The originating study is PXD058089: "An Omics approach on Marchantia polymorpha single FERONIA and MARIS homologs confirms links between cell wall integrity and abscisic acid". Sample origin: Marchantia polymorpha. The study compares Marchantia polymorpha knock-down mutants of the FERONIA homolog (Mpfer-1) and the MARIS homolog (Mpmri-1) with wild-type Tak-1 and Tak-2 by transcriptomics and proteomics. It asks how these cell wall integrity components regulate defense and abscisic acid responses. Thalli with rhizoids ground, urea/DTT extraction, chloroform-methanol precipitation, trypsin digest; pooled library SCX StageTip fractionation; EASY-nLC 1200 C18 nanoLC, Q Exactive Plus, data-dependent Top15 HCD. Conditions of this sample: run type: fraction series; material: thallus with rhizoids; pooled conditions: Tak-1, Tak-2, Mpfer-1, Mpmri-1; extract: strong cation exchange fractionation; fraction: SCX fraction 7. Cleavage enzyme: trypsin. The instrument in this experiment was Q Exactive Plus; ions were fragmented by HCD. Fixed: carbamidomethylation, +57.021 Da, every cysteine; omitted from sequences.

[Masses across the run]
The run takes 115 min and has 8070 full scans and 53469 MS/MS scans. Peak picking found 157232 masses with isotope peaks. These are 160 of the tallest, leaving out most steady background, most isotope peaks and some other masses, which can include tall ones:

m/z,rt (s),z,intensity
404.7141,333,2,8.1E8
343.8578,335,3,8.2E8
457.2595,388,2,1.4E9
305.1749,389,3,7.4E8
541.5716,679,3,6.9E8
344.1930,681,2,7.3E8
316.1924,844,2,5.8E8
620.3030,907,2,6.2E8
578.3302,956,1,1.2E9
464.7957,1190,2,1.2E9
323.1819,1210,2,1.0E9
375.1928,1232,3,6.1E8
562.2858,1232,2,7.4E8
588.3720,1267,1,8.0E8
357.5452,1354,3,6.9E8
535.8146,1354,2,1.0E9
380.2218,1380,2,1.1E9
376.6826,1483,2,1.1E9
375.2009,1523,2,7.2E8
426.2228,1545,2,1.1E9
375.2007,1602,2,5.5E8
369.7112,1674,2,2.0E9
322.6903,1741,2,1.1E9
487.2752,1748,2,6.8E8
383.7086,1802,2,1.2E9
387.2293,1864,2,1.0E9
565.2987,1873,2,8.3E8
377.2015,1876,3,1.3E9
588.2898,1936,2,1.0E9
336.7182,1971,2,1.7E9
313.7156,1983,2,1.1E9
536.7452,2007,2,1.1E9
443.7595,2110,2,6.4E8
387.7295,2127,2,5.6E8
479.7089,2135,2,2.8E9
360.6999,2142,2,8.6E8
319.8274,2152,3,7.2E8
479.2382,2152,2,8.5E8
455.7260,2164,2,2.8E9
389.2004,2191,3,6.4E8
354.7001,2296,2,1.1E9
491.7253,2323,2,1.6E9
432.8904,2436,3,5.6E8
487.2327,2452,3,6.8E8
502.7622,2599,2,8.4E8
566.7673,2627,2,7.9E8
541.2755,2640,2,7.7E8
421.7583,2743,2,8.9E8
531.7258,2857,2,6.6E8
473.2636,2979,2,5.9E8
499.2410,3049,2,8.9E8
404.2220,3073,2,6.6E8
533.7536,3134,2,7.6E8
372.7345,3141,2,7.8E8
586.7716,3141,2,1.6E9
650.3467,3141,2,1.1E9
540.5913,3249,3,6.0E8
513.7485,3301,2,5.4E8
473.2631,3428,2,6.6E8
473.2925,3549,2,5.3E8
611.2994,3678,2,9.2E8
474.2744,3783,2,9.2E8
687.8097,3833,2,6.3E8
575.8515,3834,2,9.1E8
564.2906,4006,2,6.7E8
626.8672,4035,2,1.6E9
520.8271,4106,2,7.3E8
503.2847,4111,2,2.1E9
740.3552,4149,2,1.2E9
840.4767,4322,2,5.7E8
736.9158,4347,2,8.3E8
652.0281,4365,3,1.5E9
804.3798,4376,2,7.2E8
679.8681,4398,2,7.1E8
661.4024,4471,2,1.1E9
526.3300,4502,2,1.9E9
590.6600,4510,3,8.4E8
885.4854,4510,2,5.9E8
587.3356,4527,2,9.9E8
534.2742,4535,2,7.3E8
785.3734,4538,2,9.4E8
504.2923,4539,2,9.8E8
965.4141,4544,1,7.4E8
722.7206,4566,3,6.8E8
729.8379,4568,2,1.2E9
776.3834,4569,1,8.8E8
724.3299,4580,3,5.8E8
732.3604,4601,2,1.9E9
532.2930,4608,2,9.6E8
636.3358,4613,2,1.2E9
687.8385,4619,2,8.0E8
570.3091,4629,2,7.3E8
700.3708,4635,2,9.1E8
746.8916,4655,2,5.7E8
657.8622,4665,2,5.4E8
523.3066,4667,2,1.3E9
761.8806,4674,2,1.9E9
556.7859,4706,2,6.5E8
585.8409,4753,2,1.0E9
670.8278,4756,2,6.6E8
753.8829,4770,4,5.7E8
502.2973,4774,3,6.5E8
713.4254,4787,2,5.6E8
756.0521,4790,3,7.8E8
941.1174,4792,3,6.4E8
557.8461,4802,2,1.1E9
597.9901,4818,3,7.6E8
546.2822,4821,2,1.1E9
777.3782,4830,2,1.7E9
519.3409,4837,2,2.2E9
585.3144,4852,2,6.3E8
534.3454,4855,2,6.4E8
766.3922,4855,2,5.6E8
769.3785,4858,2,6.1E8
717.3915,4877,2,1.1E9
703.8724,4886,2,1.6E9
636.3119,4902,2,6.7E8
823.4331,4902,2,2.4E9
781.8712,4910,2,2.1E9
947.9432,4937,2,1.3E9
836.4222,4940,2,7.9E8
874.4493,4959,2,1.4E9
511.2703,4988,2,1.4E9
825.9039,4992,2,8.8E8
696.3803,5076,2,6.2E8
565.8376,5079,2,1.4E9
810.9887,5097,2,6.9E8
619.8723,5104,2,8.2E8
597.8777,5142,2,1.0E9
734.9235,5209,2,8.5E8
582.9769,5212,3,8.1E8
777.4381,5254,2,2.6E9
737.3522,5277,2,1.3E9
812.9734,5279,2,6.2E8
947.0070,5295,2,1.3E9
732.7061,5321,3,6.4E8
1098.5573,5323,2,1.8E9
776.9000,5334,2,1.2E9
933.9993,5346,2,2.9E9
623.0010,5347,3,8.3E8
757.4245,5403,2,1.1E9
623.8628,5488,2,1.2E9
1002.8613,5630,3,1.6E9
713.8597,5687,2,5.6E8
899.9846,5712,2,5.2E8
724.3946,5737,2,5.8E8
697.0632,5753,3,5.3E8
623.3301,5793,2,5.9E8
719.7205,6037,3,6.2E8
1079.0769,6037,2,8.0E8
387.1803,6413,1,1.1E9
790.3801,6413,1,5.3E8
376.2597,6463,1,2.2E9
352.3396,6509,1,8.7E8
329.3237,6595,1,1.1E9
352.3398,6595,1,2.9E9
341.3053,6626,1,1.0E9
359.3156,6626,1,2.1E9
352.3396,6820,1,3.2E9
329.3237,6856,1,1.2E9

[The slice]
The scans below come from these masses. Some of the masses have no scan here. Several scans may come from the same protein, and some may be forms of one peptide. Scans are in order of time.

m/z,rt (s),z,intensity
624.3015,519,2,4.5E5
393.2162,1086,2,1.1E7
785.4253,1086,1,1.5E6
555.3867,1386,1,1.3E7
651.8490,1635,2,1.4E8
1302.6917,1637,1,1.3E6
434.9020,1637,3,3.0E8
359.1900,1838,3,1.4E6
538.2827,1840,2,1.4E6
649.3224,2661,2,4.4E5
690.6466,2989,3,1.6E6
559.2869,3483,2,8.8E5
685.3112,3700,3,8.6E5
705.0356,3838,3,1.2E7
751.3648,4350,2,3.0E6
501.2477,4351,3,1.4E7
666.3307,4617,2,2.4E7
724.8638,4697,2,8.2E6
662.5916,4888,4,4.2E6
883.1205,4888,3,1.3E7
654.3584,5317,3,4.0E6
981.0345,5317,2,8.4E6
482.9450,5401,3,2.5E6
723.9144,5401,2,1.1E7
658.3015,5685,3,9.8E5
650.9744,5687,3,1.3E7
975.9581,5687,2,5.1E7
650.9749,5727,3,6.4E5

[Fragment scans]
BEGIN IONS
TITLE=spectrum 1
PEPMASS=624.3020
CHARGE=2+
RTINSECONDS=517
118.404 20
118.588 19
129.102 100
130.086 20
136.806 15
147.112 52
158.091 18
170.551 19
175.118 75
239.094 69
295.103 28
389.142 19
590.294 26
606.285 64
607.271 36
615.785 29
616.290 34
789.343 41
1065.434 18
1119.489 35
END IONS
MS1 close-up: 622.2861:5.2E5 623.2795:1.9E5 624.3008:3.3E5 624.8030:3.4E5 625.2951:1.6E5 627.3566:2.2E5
Candidate sequences: not identified

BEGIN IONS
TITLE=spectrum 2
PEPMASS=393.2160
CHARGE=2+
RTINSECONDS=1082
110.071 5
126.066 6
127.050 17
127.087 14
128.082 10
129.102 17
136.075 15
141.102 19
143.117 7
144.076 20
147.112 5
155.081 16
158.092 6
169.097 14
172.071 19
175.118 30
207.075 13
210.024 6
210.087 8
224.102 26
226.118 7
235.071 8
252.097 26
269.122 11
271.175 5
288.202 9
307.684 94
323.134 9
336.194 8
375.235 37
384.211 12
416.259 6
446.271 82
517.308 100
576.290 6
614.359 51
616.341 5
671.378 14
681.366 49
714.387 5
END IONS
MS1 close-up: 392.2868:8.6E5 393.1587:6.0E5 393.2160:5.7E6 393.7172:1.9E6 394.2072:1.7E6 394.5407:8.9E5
Candidate sequences:
  NGPAASLR	very strong, 99%
Annotated peaks: 127.087 internal-GP-CO; 141.102 internal-PA-CO; 144.076 a2; 155.081 internal-GP; 158.092 y1-NH3; 169.097 internal-PA; 172.071 b2; 175.118 y1; 226.118 internal-GPA; 252.097 b3-NH3; 269.122 b3; 271.175 y2-NH3; 288.202 y2; 307.684 y6^2+; 323.134 b4-NH3; 336.194 y7^2+; 375.235 y3; 384.211 parent-H2O^2+; 446.271 y4; 517.308 y5; 614.359 y6; 671.378 y7

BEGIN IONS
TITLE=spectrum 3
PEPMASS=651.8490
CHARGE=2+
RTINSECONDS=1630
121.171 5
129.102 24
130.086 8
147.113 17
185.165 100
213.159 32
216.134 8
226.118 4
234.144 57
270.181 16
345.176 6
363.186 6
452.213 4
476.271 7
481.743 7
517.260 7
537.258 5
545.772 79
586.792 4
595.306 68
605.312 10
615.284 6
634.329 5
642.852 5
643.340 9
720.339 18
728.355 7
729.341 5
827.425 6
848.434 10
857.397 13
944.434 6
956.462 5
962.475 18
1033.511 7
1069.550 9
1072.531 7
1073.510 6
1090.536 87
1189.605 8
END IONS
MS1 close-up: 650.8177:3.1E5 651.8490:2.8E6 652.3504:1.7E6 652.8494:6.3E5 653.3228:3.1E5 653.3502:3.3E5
Candidate sequences:
  IVGANKDELESK	very strong, 99%
Annotated peaks: 129.102 y1-H2O; 130.086 y1-NH3; 147.113 y1; 185.165 a2; 213.159 b2; 216.134 y2-H2O; 234.144 y2; 270.181 b3; 345.176 y3-H2O; 363.186 y3; 476.271 y4; 481.743 y8^2+; 517.260 y9^2+; 537.258 y10-NH3^2+; 545.772 y10^2+; 586.792 y11-NH3^2+; 595.306 y11^2+; 605.312 y5; 643.340 parent-NH3^2+; 720.339 y6; 827.425 b8; 848.434 y7; 962.475 y8; 1033.511 y9; 1069.550 b10; 1072.531 y10-H2O; 1073.510 y10-NH3; 1090.536 y10; 1189.605 y11

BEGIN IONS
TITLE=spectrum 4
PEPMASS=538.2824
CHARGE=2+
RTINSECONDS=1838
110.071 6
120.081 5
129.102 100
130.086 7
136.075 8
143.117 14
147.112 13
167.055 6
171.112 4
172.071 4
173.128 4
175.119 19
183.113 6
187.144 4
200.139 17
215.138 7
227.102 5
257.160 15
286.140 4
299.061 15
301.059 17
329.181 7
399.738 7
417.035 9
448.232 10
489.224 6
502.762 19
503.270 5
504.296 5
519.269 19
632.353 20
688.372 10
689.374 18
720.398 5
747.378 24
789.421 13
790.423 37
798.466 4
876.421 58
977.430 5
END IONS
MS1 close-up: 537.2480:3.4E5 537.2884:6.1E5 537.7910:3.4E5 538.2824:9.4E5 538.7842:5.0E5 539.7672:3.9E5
Candidate sequences:
  AKEDLAAAMR	very strong, 99%
Annotated peaks: 175.119 y1; 183.113 b2-NH3; 200.139 b2; 329.181 b3; 448.232 y4; 502.762 y9^2+; 519.269 y5; 632.353 y6; 747.378 y7; 876.421 y8

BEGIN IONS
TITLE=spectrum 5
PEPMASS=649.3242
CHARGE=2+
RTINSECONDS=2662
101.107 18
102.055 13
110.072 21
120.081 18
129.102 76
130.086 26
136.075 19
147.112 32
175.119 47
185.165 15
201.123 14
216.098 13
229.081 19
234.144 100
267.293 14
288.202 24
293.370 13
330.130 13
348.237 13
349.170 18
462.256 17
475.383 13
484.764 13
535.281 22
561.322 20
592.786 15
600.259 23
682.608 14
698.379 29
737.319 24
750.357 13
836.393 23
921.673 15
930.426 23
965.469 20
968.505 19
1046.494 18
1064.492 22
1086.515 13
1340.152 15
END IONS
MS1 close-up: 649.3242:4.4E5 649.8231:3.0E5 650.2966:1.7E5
Candidate sequences:
  [+42.0106]-ADTGNVHVIDSK	very strong, 99%
Annotated peaks: 101.107 imm(K); 110.072 imm(H); 129.102 y1-H2O; 130.086 y1-NH3; 147.112 y1; 229.081 b2; 234.144 y2; 330.130 b3; 349.170 y3; 462.256 y4; 484.764 y9^2+; 535.281 y10^2+; 561.322 y5; 600.259 b6; 698.379 y6; 737.319 b7; 836.393 b8; 968.505 y9; 1046.494 b10-H2O; 1064.492 b10

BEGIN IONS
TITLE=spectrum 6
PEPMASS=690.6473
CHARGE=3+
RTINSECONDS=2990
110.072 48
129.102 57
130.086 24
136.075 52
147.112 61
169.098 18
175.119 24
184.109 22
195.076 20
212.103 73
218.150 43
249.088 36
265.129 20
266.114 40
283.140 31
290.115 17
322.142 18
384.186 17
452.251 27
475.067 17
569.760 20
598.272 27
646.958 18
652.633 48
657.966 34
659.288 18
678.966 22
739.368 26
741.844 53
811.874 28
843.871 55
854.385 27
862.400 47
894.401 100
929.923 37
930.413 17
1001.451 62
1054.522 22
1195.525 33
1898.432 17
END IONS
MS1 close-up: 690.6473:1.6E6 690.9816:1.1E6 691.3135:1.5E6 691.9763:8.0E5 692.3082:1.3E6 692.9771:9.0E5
Candidate sequences:
  NPATGM[+15.9949]TSVGHFDSAEYAAK	very strong, 99%
Annotated peaks: 110.072 imm(H); 129.102 y1-H2O; 130.086 y1-NH3; 136.075 imm(Y); 147.112 y1; 169.098 internal-PA; 184.109 a2; 195.076 b2-NH3; 212.103 b2; 218.150 y2; 249.088 internal-M[+15.9949]T; 265.129 b3-H2O; 266.114 b3-NH3; 283.140 b3; 384.186 b4; 452.251 y4; 569.760 y10^2+; 598.272 y11^2+; 652.633 y19^3+; 739.368 y7; 741.844 y14^2+; 811.874 y16-CH4SO^2+; 843.871 y16^2+; 854.385 y8; 862.400 y17-CH4SO^2+; 894.401 y17^2+; 929.923 y18^2+; 1001.451 y9; 1195.525 y11

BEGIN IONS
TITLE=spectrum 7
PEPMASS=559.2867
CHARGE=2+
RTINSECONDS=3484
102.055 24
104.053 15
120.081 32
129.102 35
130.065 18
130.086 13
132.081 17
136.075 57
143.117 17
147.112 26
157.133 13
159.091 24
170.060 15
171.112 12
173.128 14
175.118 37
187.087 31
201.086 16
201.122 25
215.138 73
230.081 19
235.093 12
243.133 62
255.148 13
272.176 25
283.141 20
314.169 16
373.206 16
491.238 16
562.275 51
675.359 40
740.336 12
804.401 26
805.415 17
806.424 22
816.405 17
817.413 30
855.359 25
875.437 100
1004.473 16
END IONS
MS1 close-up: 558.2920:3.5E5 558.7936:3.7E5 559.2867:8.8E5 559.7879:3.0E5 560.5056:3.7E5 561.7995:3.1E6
Candidate sequences:
  LEAELANMAR	very strong, 99%
Annotated peaks: 102.055 imm(E); 104.053 imm(M); 175.118 y1; 201.086 internal-EA; 215.138 a2; 243.133 b2; 314.169 b3; 491.238 y4; 562.275 y5; 675.359 y6; 804.401 y7; 875.437 y8; 1004.473 y9

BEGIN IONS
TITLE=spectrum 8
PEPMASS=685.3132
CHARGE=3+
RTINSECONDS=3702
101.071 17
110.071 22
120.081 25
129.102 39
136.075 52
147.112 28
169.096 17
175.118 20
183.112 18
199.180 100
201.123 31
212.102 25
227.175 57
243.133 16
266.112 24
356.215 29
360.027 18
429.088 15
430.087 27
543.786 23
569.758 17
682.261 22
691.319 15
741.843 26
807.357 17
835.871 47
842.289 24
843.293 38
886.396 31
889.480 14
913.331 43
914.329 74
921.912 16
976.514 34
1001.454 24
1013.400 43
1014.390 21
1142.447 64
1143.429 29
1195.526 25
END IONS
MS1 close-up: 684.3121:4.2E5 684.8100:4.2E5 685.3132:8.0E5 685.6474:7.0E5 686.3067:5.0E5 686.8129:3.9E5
Against scan 6, this peptide measures about 16.00 Da lighter. Shared peaks include that scan's b2, y1, y9, y10^2+, y11 and y14^2+. Shifted by that mass, divided by the ion's charge: that scan's y16^2+ to 835.871, y17^2+ to 886.396, y18^2+ to 921.912.
Candidate sequences:
  NPATGMTSVGHFDSAEYAAK	very strong, 99%
Annotated peaks: 110.071 imm(H); 120.081 imm(F); 129.102 y1-H2O; 136.075 imm(Y); 147.112 y1; 201.123 y2-NH3; 212.102 b2; 266.112 b3-NH3; 569.758 y10^2+; 691.319 y13^2+; 741.843 y14^2+; 807.357 y15^2+; 835.871 y16^2+; 886.396 y17^2+; 921.912 y18^2+; 1001.454 y9; 1195.526 y11

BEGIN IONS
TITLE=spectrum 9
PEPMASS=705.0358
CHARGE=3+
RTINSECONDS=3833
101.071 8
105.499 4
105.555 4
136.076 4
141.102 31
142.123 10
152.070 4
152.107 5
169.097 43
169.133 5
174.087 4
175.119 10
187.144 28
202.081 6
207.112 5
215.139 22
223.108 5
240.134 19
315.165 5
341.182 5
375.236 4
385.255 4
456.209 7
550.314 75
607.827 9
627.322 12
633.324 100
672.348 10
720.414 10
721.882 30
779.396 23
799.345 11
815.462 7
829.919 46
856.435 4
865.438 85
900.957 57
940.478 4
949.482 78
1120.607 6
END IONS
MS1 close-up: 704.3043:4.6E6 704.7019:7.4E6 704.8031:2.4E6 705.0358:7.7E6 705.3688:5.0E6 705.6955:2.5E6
Candidate sequences:
  LTPAATDVEDQRPTIEVTR as its M+1 isotope	very strong, 99%
Annotated peaks: 101.071 imm(Q); 141.102 internal-PA-CO; 169.097 internal-PA; 175.119 y1; 187.144 a2; 215.139 b2; 240.134 internal-PAA; 341.182 internal-TPAA; 375.236 y3; 456.209 internal-PAATD; 550.314 y9^2+; 607.827 y10^2+; 633.324 y17^3+; 672.348 y11^2+; 721.882 y12^2+; 779.396 y13^2+; 815.462 y7; 829.919 y14^2+; 856.435 y15-H2O^2+; 865.438 y15^2+; 900.957 y16^2+; 940.478 y17-H2O^2+; 949.482 y17^2+

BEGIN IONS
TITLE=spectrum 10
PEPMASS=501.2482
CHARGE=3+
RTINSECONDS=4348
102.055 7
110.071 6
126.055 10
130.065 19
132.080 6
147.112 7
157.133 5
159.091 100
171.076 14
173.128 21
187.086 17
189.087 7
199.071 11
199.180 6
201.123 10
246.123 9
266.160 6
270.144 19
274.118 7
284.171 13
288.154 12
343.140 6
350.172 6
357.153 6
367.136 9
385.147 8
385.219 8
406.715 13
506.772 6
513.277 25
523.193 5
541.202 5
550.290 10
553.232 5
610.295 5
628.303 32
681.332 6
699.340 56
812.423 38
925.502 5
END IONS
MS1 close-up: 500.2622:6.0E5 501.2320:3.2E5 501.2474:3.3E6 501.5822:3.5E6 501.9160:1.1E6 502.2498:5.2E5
Candidate sequences:
  ESWSSILADGATHK	very strong, 99%
Annotated peaks: 102.055 a1; 110.071 imm(H); 147.112 y1; 159.091 imm(W); 173.128 internal-SI-CO; 189.087 a2; 199.071 b2-H2O; 201.123 internal-SI; 246.123 internal-SW-CO; 266.160 y2-H2O; 270.144 internal-SSI-H2O; 274.118 internal-SW; 284.171 y2; 288.154 internal-SSI; 350.172 y7^2+; 385.147 b3-H2O; 385.219 y3; 406.715 y8^2+; 506.772 y10^2+; 513.277 y5; 550.290 y11^2+; 610.295 y6-H2O; 628.303 y6; 681.332 y7-H2O; 699.340 y7; 812.423 y8; 925.502 y9

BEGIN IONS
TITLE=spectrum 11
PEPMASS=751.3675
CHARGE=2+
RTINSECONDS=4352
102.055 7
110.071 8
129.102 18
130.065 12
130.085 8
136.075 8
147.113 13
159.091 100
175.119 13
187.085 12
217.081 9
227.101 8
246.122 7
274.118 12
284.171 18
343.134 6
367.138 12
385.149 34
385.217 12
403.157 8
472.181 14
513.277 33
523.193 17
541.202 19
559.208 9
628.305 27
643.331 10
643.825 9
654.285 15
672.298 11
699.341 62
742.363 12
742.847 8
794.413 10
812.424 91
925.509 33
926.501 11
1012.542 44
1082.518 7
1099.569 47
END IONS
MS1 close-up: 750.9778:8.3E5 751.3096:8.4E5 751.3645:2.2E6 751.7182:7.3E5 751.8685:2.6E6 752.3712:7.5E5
Same neutral mass as scan 10, in a different charge state and at about the same time. The peaks in common include scan 10's y1, y2, y3, y5, y6, y7, y8 and y9.
Candidate sequences:
  ESWSSILADGATHK	very strong, 99%
Annotated peaks: 102.055 a1; 110.071 imm(H); 129.102 y1-H2O; 130.085 y1-NH3; 147.113 y1; 159.091 imm(W); 217.081 b2; 246.122 internal-SW-CO; 274.118 internal-SW; 284.171 y2; 385.149 b3-H2O; 385.217 y3; 403.157 b3; 472.181 b4-H2O; 513.277 y5; 559.208 b5-H2O; 628.305 y6; 643.331 y12^2+; 672.298 b6-H2O; 699.341 y7; 742.363 parent-H2O^2+; 742.847 parent-NH3^2+; 794.413 y8-H2O; 812.424 y8; 925.509 y9; 1012.542 y10; 1099.569 y11

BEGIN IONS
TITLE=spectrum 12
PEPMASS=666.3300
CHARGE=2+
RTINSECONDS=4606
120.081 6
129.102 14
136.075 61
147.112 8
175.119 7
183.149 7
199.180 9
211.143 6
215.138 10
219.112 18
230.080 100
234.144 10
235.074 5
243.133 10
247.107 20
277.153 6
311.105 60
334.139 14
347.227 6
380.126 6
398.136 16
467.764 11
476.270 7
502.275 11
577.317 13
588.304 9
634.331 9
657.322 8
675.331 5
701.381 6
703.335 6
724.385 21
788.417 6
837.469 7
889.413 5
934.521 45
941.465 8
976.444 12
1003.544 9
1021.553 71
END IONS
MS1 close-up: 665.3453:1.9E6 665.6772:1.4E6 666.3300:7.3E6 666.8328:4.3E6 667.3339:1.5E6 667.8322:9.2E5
Candidate sequences:
  YM[+15.9949]SPIFTELSK	very strong, 99%
Annotated peaks: 120.081 imm(F); 129.102 y1-H2O; 136.075 imm(Y); 147.112 y1; 183.149 internal-PI-CO; 211.143 internal-PI; 215.138 internal-EL-CO; 234.144 y2; 235.074 internal-M[+15.9949]S; 243.133 internal-EL; 247.107 b2-CH4SO; 311.105 b2; 334.139 b3-CH4SO; 347.227 y3; 380.126 b3-H2O; 398.136 b3; 467.764 y8^2+; 476.270 y4; 502.275 y9-H2O^2+; 577.317 y5; 588.304 internal-PIFTE; 634.331 parent-CH4SO^2+; 657.322 parent-H2O^2+; 701.381 internal-PIFTEL; 724.385 y6; 837.469 y7; 934.521 y8; 1003.544 y9-H2O; 1021.553 y9

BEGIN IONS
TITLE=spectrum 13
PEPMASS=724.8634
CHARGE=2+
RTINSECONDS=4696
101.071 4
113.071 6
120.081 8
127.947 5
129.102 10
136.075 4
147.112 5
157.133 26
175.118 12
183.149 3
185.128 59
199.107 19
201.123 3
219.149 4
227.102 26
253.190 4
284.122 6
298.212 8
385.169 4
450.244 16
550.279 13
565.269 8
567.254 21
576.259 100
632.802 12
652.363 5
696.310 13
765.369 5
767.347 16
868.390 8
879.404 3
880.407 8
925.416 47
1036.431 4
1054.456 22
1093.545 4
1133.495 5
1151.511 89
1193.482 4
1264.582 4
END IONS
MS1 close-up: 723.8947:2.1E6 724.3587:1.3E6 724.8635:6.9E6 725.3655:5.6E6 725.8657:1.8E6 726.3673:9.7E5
Candidate sequences:
  ALLPEGTAMDFQR	very strong, 99%
Annotated peaks: 101.071 imm(Q); 120.081 imm(F); 157.133 a2; 175.118 y1; 185.128 b2; 199.107 internal-PE-CO; 227.102 internal-PE; 284.122 internal-PEG; 298.212 b3; 385.169 internal-PEGT; 450.244 y3; 565.269 y4; 567.254 y10-H2O^2+; 576.259 y10^2+; 632.802 y11^2+; 696.310 y5; 767.347 y6; 868.390 y7; 925.416 y8; 1054.456 y9; 1133.495 y10-H2O; 1151.511 y10

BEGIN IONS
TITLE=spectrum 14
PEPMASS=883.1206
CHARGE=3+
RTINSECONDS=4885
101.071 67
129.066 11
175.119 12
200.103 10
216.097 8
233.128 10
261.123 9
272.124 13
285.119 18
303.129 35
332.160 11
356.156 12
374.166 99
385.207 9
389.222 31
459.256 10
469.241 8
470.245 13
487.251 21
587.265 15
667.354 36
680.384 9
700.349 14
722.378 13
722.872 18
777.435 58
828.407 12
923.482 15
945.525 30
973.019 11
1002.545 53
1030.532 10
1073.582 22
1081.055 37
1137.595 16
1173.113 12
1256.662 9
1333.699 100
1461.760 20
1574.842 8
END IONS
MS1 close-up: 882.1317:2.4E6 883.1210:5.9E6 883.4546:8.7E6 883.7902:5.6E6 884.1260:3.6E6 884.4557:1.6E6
Candidate sequences:
  SSQAITDVGDVIQPYAGPAPPIGTHR	very strong, 99%
Annotated peaks: 101.071 imm(Q); 129.066 internal-AG; 175.119 y1; 200.103 internal-QA; 216.097 internal-SQ; 233.128 internal-PY-CO; 261.123 internal-PY; 272.124 internal-DVG; 285.119 b3-H2O; 303.129 b3; 332.160 internal-PYA; 356.156 b4-H2O; 374.166 b4; 385.207 internal-GDVI; 389.222 y7^2+; 459.256 a5; 469.241 b5-H2O; 470.245 y4; 487.251 b5; 667.354 y13^2+; 680.384 y6; 722.378 y14-H2O^2+; 722.872 y14-NH3^2+; 777.435 y7; 923.482 y18^2+; 945.525 y9; 973.019 y19^2+; 1002.545 y10; 1030.532 y20^2+; 1073.582 y11; 1081.055 y21^2+; 1137.595 y22^2+; 1173.113 y23^2+; 1333.699 y13; 1461.760 y14; 1574.842 y15

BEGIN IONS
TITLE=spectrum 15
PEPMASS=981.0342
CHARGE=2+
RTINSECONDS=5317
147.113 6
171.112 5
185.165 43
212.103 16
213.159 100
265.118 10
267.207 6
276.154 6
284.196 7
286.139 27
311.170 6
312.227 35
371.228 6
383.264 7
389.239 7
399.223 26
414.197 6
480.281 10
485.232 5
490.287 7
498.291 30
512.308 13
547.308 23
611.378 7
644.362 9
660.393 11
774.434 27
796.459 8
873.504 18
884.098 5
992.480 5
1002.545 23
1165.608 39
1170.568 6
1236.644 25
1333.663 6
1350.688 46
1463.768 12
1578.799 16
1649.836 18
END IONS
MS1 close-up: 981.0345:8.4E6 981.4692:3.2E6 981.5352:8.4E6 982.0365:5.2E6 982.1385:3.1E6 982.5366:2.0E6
Candidate sequences:
  VLVADINAYEVNLGTLEK	very strong, 99%
Annotated peaks: 147.113 y1; 171.112 internal-VA; 185.165 a2; 213.159 b2; 276.154 y2; 284.196 internal-LVA; 286.139 internal-VAD; 312.227 b3; 371.228 y3-H2O; 383.264 b4; 389.239 y3; 399.223 internal-LVAD; 414.197 internal-ADIN; 480.281 b5-H2O; 490.287 y4; 498.291 b5; 547.308 y5; 611.378 b6; 660.393 y6; 774.434 y7; 796.459 b8; 873.504 y8; 1002.545 y9; 1165.608 y10; 1236.644 y11; 1333.663 y12-NH3; 1350.688 y12; 1463.768 y13; 1578.799 y14; 1649.836 y15

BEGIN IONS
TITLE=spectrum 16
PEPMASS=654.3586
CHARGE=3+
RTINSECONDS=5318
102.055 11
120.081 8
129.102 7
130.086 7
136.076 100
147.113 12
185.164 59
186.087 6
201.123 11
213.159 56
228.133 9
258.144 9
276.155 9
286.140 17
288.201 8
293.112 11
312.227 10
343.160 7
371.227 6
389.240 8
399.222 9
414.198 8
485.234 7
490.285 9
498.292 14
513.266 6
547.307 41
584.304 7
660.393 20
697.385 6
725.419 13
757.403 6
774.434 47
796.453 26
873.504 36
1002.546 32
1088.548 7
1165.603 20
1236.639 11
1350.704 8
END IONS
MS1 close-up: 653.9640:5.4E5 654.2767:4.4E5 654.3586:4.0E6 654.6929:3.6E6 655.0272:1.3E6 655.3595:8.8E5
Same neutral mass as scan 15, in a different charge state and at about the same time. Shared peaks include scan 15's y4, y5, y6, y7, y8, y9, y10 and y11.
Candidate sequences:
  VLVADINAYEVNLGTLEK	very strong, 99%
Annotated peaks: 102.055 imm(E); 129.102 y1-H2O; 130.086 y1-NH3; 136.076 imm(Y); 147.113 y1; 185.164 a2; 186.087 internal-NA; 213.159 b2; 228.133 internal-IN; 258.144 y2-H2O; 276.155 y2; 286.140 internal-VAD; 293.112 internal-YE; 312.227 b3; 343.160 internal-DIN; 371.227 y3-H2O; 389.240 y3; 399.222 internal-LVAD; 414.198 internal-ADIN; 490.285 y4; 498.292 b5; 547.307 y5; 660.393 y6; 725.419 b7; 757.403 y7-NH3; 774.434 y7; 796.453 b8; 873.504 y8; 1002.546 y9; 1088.548 b10; 1165.603 y10; 1236.639 y11

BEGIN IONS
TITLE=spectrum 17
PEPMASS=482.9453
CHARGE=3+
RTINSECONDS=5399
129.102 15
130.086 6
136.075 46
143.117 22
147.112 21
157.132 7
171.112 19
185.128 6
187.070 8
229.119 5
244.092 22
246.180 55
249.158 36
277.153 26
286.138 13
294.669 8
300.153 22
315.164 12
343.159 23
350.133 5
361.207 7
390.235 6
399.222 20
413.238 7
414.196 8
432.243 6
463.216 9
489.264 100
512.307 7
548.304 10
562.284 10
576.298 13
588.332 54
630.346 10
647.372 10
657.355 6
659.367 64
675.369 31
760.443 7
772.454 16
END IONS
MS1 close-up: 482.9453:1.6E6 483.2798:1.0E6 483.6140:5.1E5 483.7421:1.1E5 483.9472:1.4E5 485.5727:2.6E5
Candidate sequences:
  YLLGEVLAVGADVK	very strong, 99%
Annotated peaks: 129.102 y1-H2O; 130.086 y1-NH3; 136.075 imm(Y); 143.117 internal-LG-CO; 147.112 y1; 157.132 internal-LA-CO; 171.112 internal-LG; 185.128 internal-LA; 187.070 internal-GE; 229.119 internal-EV; 244.092 internal-GAD; 246.180 y2; 249.158 a2; 277.153 b2; 286.138 internal-GEV; 294.669 y6^2+; 300.153 internal-LGE; 343.159 internal-VGAD; 361.207 y3; 390.235 b3; 399.222 internal-LGEV; 413.238 internal-LLGE; 432.243 y4; 489.264 y5; 548.304 a5; 576.298 b5; 588.332 y6; 647.372 a6; 657.355 b6-H2O; 659.367 y7; 675.369 b6; 772.454 y8

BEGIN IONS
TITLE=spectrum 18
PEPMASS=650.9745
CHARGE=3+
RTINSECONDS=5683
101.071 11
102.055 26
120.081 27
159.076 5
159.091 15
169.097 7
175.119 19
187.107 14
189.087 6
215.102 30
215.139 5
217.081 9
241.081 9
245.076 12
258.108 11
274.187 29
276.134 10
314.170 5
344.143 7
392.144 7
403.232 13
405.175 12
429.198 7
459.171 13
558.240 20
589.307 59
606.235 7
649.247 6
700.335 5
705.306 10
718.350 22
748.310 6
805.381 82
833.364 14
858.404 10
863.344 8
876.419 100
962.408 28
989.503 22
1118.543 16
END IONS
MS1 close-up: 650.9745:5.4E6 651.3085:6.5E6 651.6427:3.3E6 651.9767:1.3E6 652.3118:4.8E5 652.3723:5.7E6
Candidate sequences:
  VDVDEFQEIASEWEVR	very strong, 99%
Annotated peaks: 101.071 imm(Q); 102.055 imm(E); 120.081 imm(F); 159.076 internal-AS; 159.091 imm(W); 175.119 y1; 187.107 a2; 189.087 internal-SE-CO; 215.102 b2; 217.081 internal-SE; 245.076 internal-DE; 258.108 internal-QE; 274.187 y2; 276.134 internal-FQ; 314.170 b3; 344.143 internal-VDE; 392.144 internal-DEF; 403.232 y3; 405.175 internal-EFQ; 429.198 b4; 459.171 internal-DVDE; 558.240 b5; 589.307 y4; 700.335 y5-H2O; 705.306 b6; 718.350 y5; 805.381 y6; 833.364 b7; 858.404 y7-H2O; 876.419 y7; 962.408 b8; 989.503 y8; 1118.543 y9

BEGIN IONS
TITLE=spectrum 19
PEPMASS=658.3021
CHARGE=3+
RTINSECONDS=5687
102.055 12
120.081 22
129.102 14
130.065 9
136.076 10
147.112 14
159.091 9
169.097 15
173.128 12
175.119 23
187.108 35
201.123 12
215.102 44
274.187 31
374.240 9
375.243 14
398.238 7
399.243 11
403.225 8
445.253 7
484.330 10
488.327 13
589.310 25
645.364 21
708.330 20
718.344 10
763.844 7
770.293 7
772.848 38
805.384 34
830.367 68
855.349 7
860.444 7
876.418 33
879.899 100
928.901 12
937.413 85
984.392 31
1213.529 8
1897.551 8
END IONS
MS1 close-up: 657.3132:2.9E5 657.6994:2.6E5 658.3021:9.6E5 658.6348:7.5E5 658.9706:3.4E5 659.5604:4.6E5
Relative to scan 18, this peptide measures about 21.98 Da heavier. Recurring here: scan 18's b2, y1, y2, y3, y4, y5, y6 and y7. Moved by the same mass: scan 18's b7 to 855.349, b8 to 984.392.
Candidate sequences:
  VDVDEFQEIASEWEVR, carrying a sodium ion in place of a proton (+21.982 Da) at an undetermined site	strong, 90%
Annotated peaks: 102.055 imm(E); 120.081 imm(F); 159.091 imm(W); 175.119 y1; 187.108 a2; 215.102 b2; 274.187 y2; 403.225 y3; 589.310 y4; 718.344 y5; 763.844 y12-H2O^2+; 772.848 y12^2+; 805.384 y6; 830.367 y13^2+; 855.349 b7; 876.418 y7; 879.899 y14^2+; 928.901 y15-NH3^2+; 937.413 y15^2+; 984.392 b8

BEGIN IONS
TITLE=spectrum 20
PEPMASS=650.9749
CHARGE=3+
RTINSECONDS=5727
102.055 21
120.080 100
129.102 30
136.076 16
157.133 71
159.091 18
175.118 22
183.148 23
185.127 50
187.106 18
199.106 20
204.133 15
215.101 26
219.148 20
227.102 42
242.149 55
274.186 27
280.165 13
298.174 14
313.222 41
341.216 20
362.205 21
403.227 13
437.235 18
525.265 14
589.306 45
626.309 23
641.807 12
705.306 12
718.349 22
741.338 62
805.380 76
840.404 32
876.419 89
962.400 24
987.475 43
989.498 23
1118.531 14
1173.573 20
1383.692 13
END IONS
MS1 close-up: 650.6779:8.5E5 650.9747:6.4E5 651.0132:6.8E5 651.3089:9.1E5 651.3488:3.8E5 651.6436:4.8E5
The same precursor as scan 18. Shared peaks include scan 18's y1, y2, y3, y4, y5, y6, y7 and y8.
Candidate sequences:
  VDVDEFQEIASEWEVR	very strong, 99%
Annotated peaks: 102.055 imm(E); 120.080 imm(F); 157.133 internal-IA-CO; 159.091 imm(W); 175.118 y1; 185.127 internal-IA; 187.106 a2; 215.101 b2; 274.186 y2; 403.227 y3; 589.306 y4; 705.306 b6; 718.349 y5; 805.380 y6; 876.419 y7; 962.400 b8; 989.498 y8

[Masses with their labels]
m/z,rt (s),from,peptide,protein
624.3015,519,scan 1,unlabelled,-
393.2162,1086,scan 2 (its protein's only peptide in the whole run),NGPAASLR,DUF7880 domain-containing protein (A0A176VSR7) (rests on one peptide)
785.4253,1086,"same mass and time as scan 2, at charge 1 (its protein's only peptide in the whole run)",NGPAASLR,DUF7880 domain-containing protein (A0A176VSR7) (rests on one peptide)
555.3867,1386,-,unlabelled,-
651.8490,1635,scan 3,IVGANKDELESK,Thioredoxin domain-containing protein (A0A176VJ31)
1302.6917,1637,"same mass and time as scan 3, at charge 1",IVGANKDELESK,Thioredoxin domain-containing protein (A0A176VJ31)
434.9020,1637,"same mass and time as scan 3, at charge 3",IVGANKDELESK,Thioredoxin domain-containing protein (A0A176VJ31)
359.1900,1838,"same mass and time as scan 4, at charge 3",AKEDLAAAMR,Uncharacterized protein (A0A2R6X8L8)
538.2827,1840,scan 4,AKEDLAAAMR,Uncharacterized protein (A0A2R6X8L8)
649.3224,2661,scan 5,[+42.0106]-ADTGNVHVIDSK,Thioredoxin domain-containing protein (A0A176VJ31)
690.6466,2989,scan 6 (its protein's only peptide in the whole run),NPATGM[+15.9949]TSVGHFDSAEYAAK,Protein N-terminal asparagine amidohydrolase (A0A176WKK6) (rests on one peptide)
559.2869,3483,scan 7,LEAELANMAR,Uncharacterized protein (A0A2R6X8L8)
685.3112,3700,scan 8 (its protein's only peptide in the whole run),NPATGMTSVGHFDSAEYAAK,Protein N-terminal asparagine amidohydrolase (A0A176WKK6) (rests on one peptide)
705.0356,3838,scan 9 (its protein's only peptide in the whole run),LTPAATDVEDQRPTIEVTR as its M+1 isotope,S1 motif domain-containing protein (A0A176WMU3) (rests on one peptide)
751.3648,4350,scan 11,ESWSSILADGATHK,Thioredoxin domain-containing protein (A0A176VJ31)
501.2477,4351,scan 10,ESWSSILADGATHK,Thioredoxin domain-containing protein (A0A176VJ31)
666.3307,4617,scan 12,YM[+15.9949]SPIFTELSK,Thioredoxin domain-containing protein (A0A176VJ31)
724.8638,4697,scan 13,ALLPEGTAMDFQR,Uncharacterized protein (A0A2R6X8L8)
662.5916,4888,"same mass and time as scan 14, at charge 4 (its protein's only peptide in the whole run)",SSQAITDVGDVIQPYAGPAPPIGTHR,Uncharacterized protein (A0AAF6ALW8) (rests on one peptide)
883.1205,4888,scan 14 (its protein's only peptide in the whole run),SSQAITDVGDVIQPYAGPAPPIGTHR,Uncharacterized protein (A0AAF6ALW8) (rests on one peptide)
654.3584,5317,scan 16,VLVADINAYEVNLGTLEK,Uncharacterized protein (A0A176WJJ2)
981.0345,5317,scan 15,VLVADINAYEVNLGTLEK,Uncharacterized protein (A0A176WJJ2)
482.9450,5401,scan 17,YLLGEVLAVGADVK,Uncharacterized protein (A0A176WJJ2)
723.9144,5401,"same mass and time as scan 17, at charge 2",YLLGEVLAVGADVK,Uncharacterized protein (A0A176WJJ2)
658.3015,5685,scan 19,"VDVDEFQEIASEWEVR, carrying a sodium ion in place of a proton (+21.982 Da) at an undetermined site",Thioredoxin domain-containing protein (A0A176VJ31)
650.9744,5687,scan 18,VDVDEFQEIASEWEVR,Thioredoxin domain-containing protein (A0A176VJ31)
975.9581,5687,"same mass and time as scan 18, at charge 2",VDVDEFQEIASEWEVR,Thioredoxin domain-containing protein (A0A176VJ31)
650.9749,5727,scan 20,VDVDEFQEIASEWEVR,Thioredoxin domain-containing protein (A0A176VJ31)

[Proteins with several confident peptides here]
- Scans 3, 5, 10, 11, 12, 18, 19 and 20: 5 peptides of Thioredoxin domain-containing protein (AXG93_4905s1230, A0A176VJ31). These scans cover residues 2-27, 44-54, 64-79 and 96-107 of its 140 residues.
- Scans 4, 7 and 13: 3 peptides of Uncharacterized protein (MARPO_0030s0152, A0A2R6X8L8). These scans cover residues 59-68, 577-586 and 716-728 of its 843 residues.
- Scans 15, 16 and 17: 2 peptides of Uncharacterized protein (AXG93_3017s1260, A0A176WJJ2). These scans cover residues 98-111 and 119-136 of its 150 residues.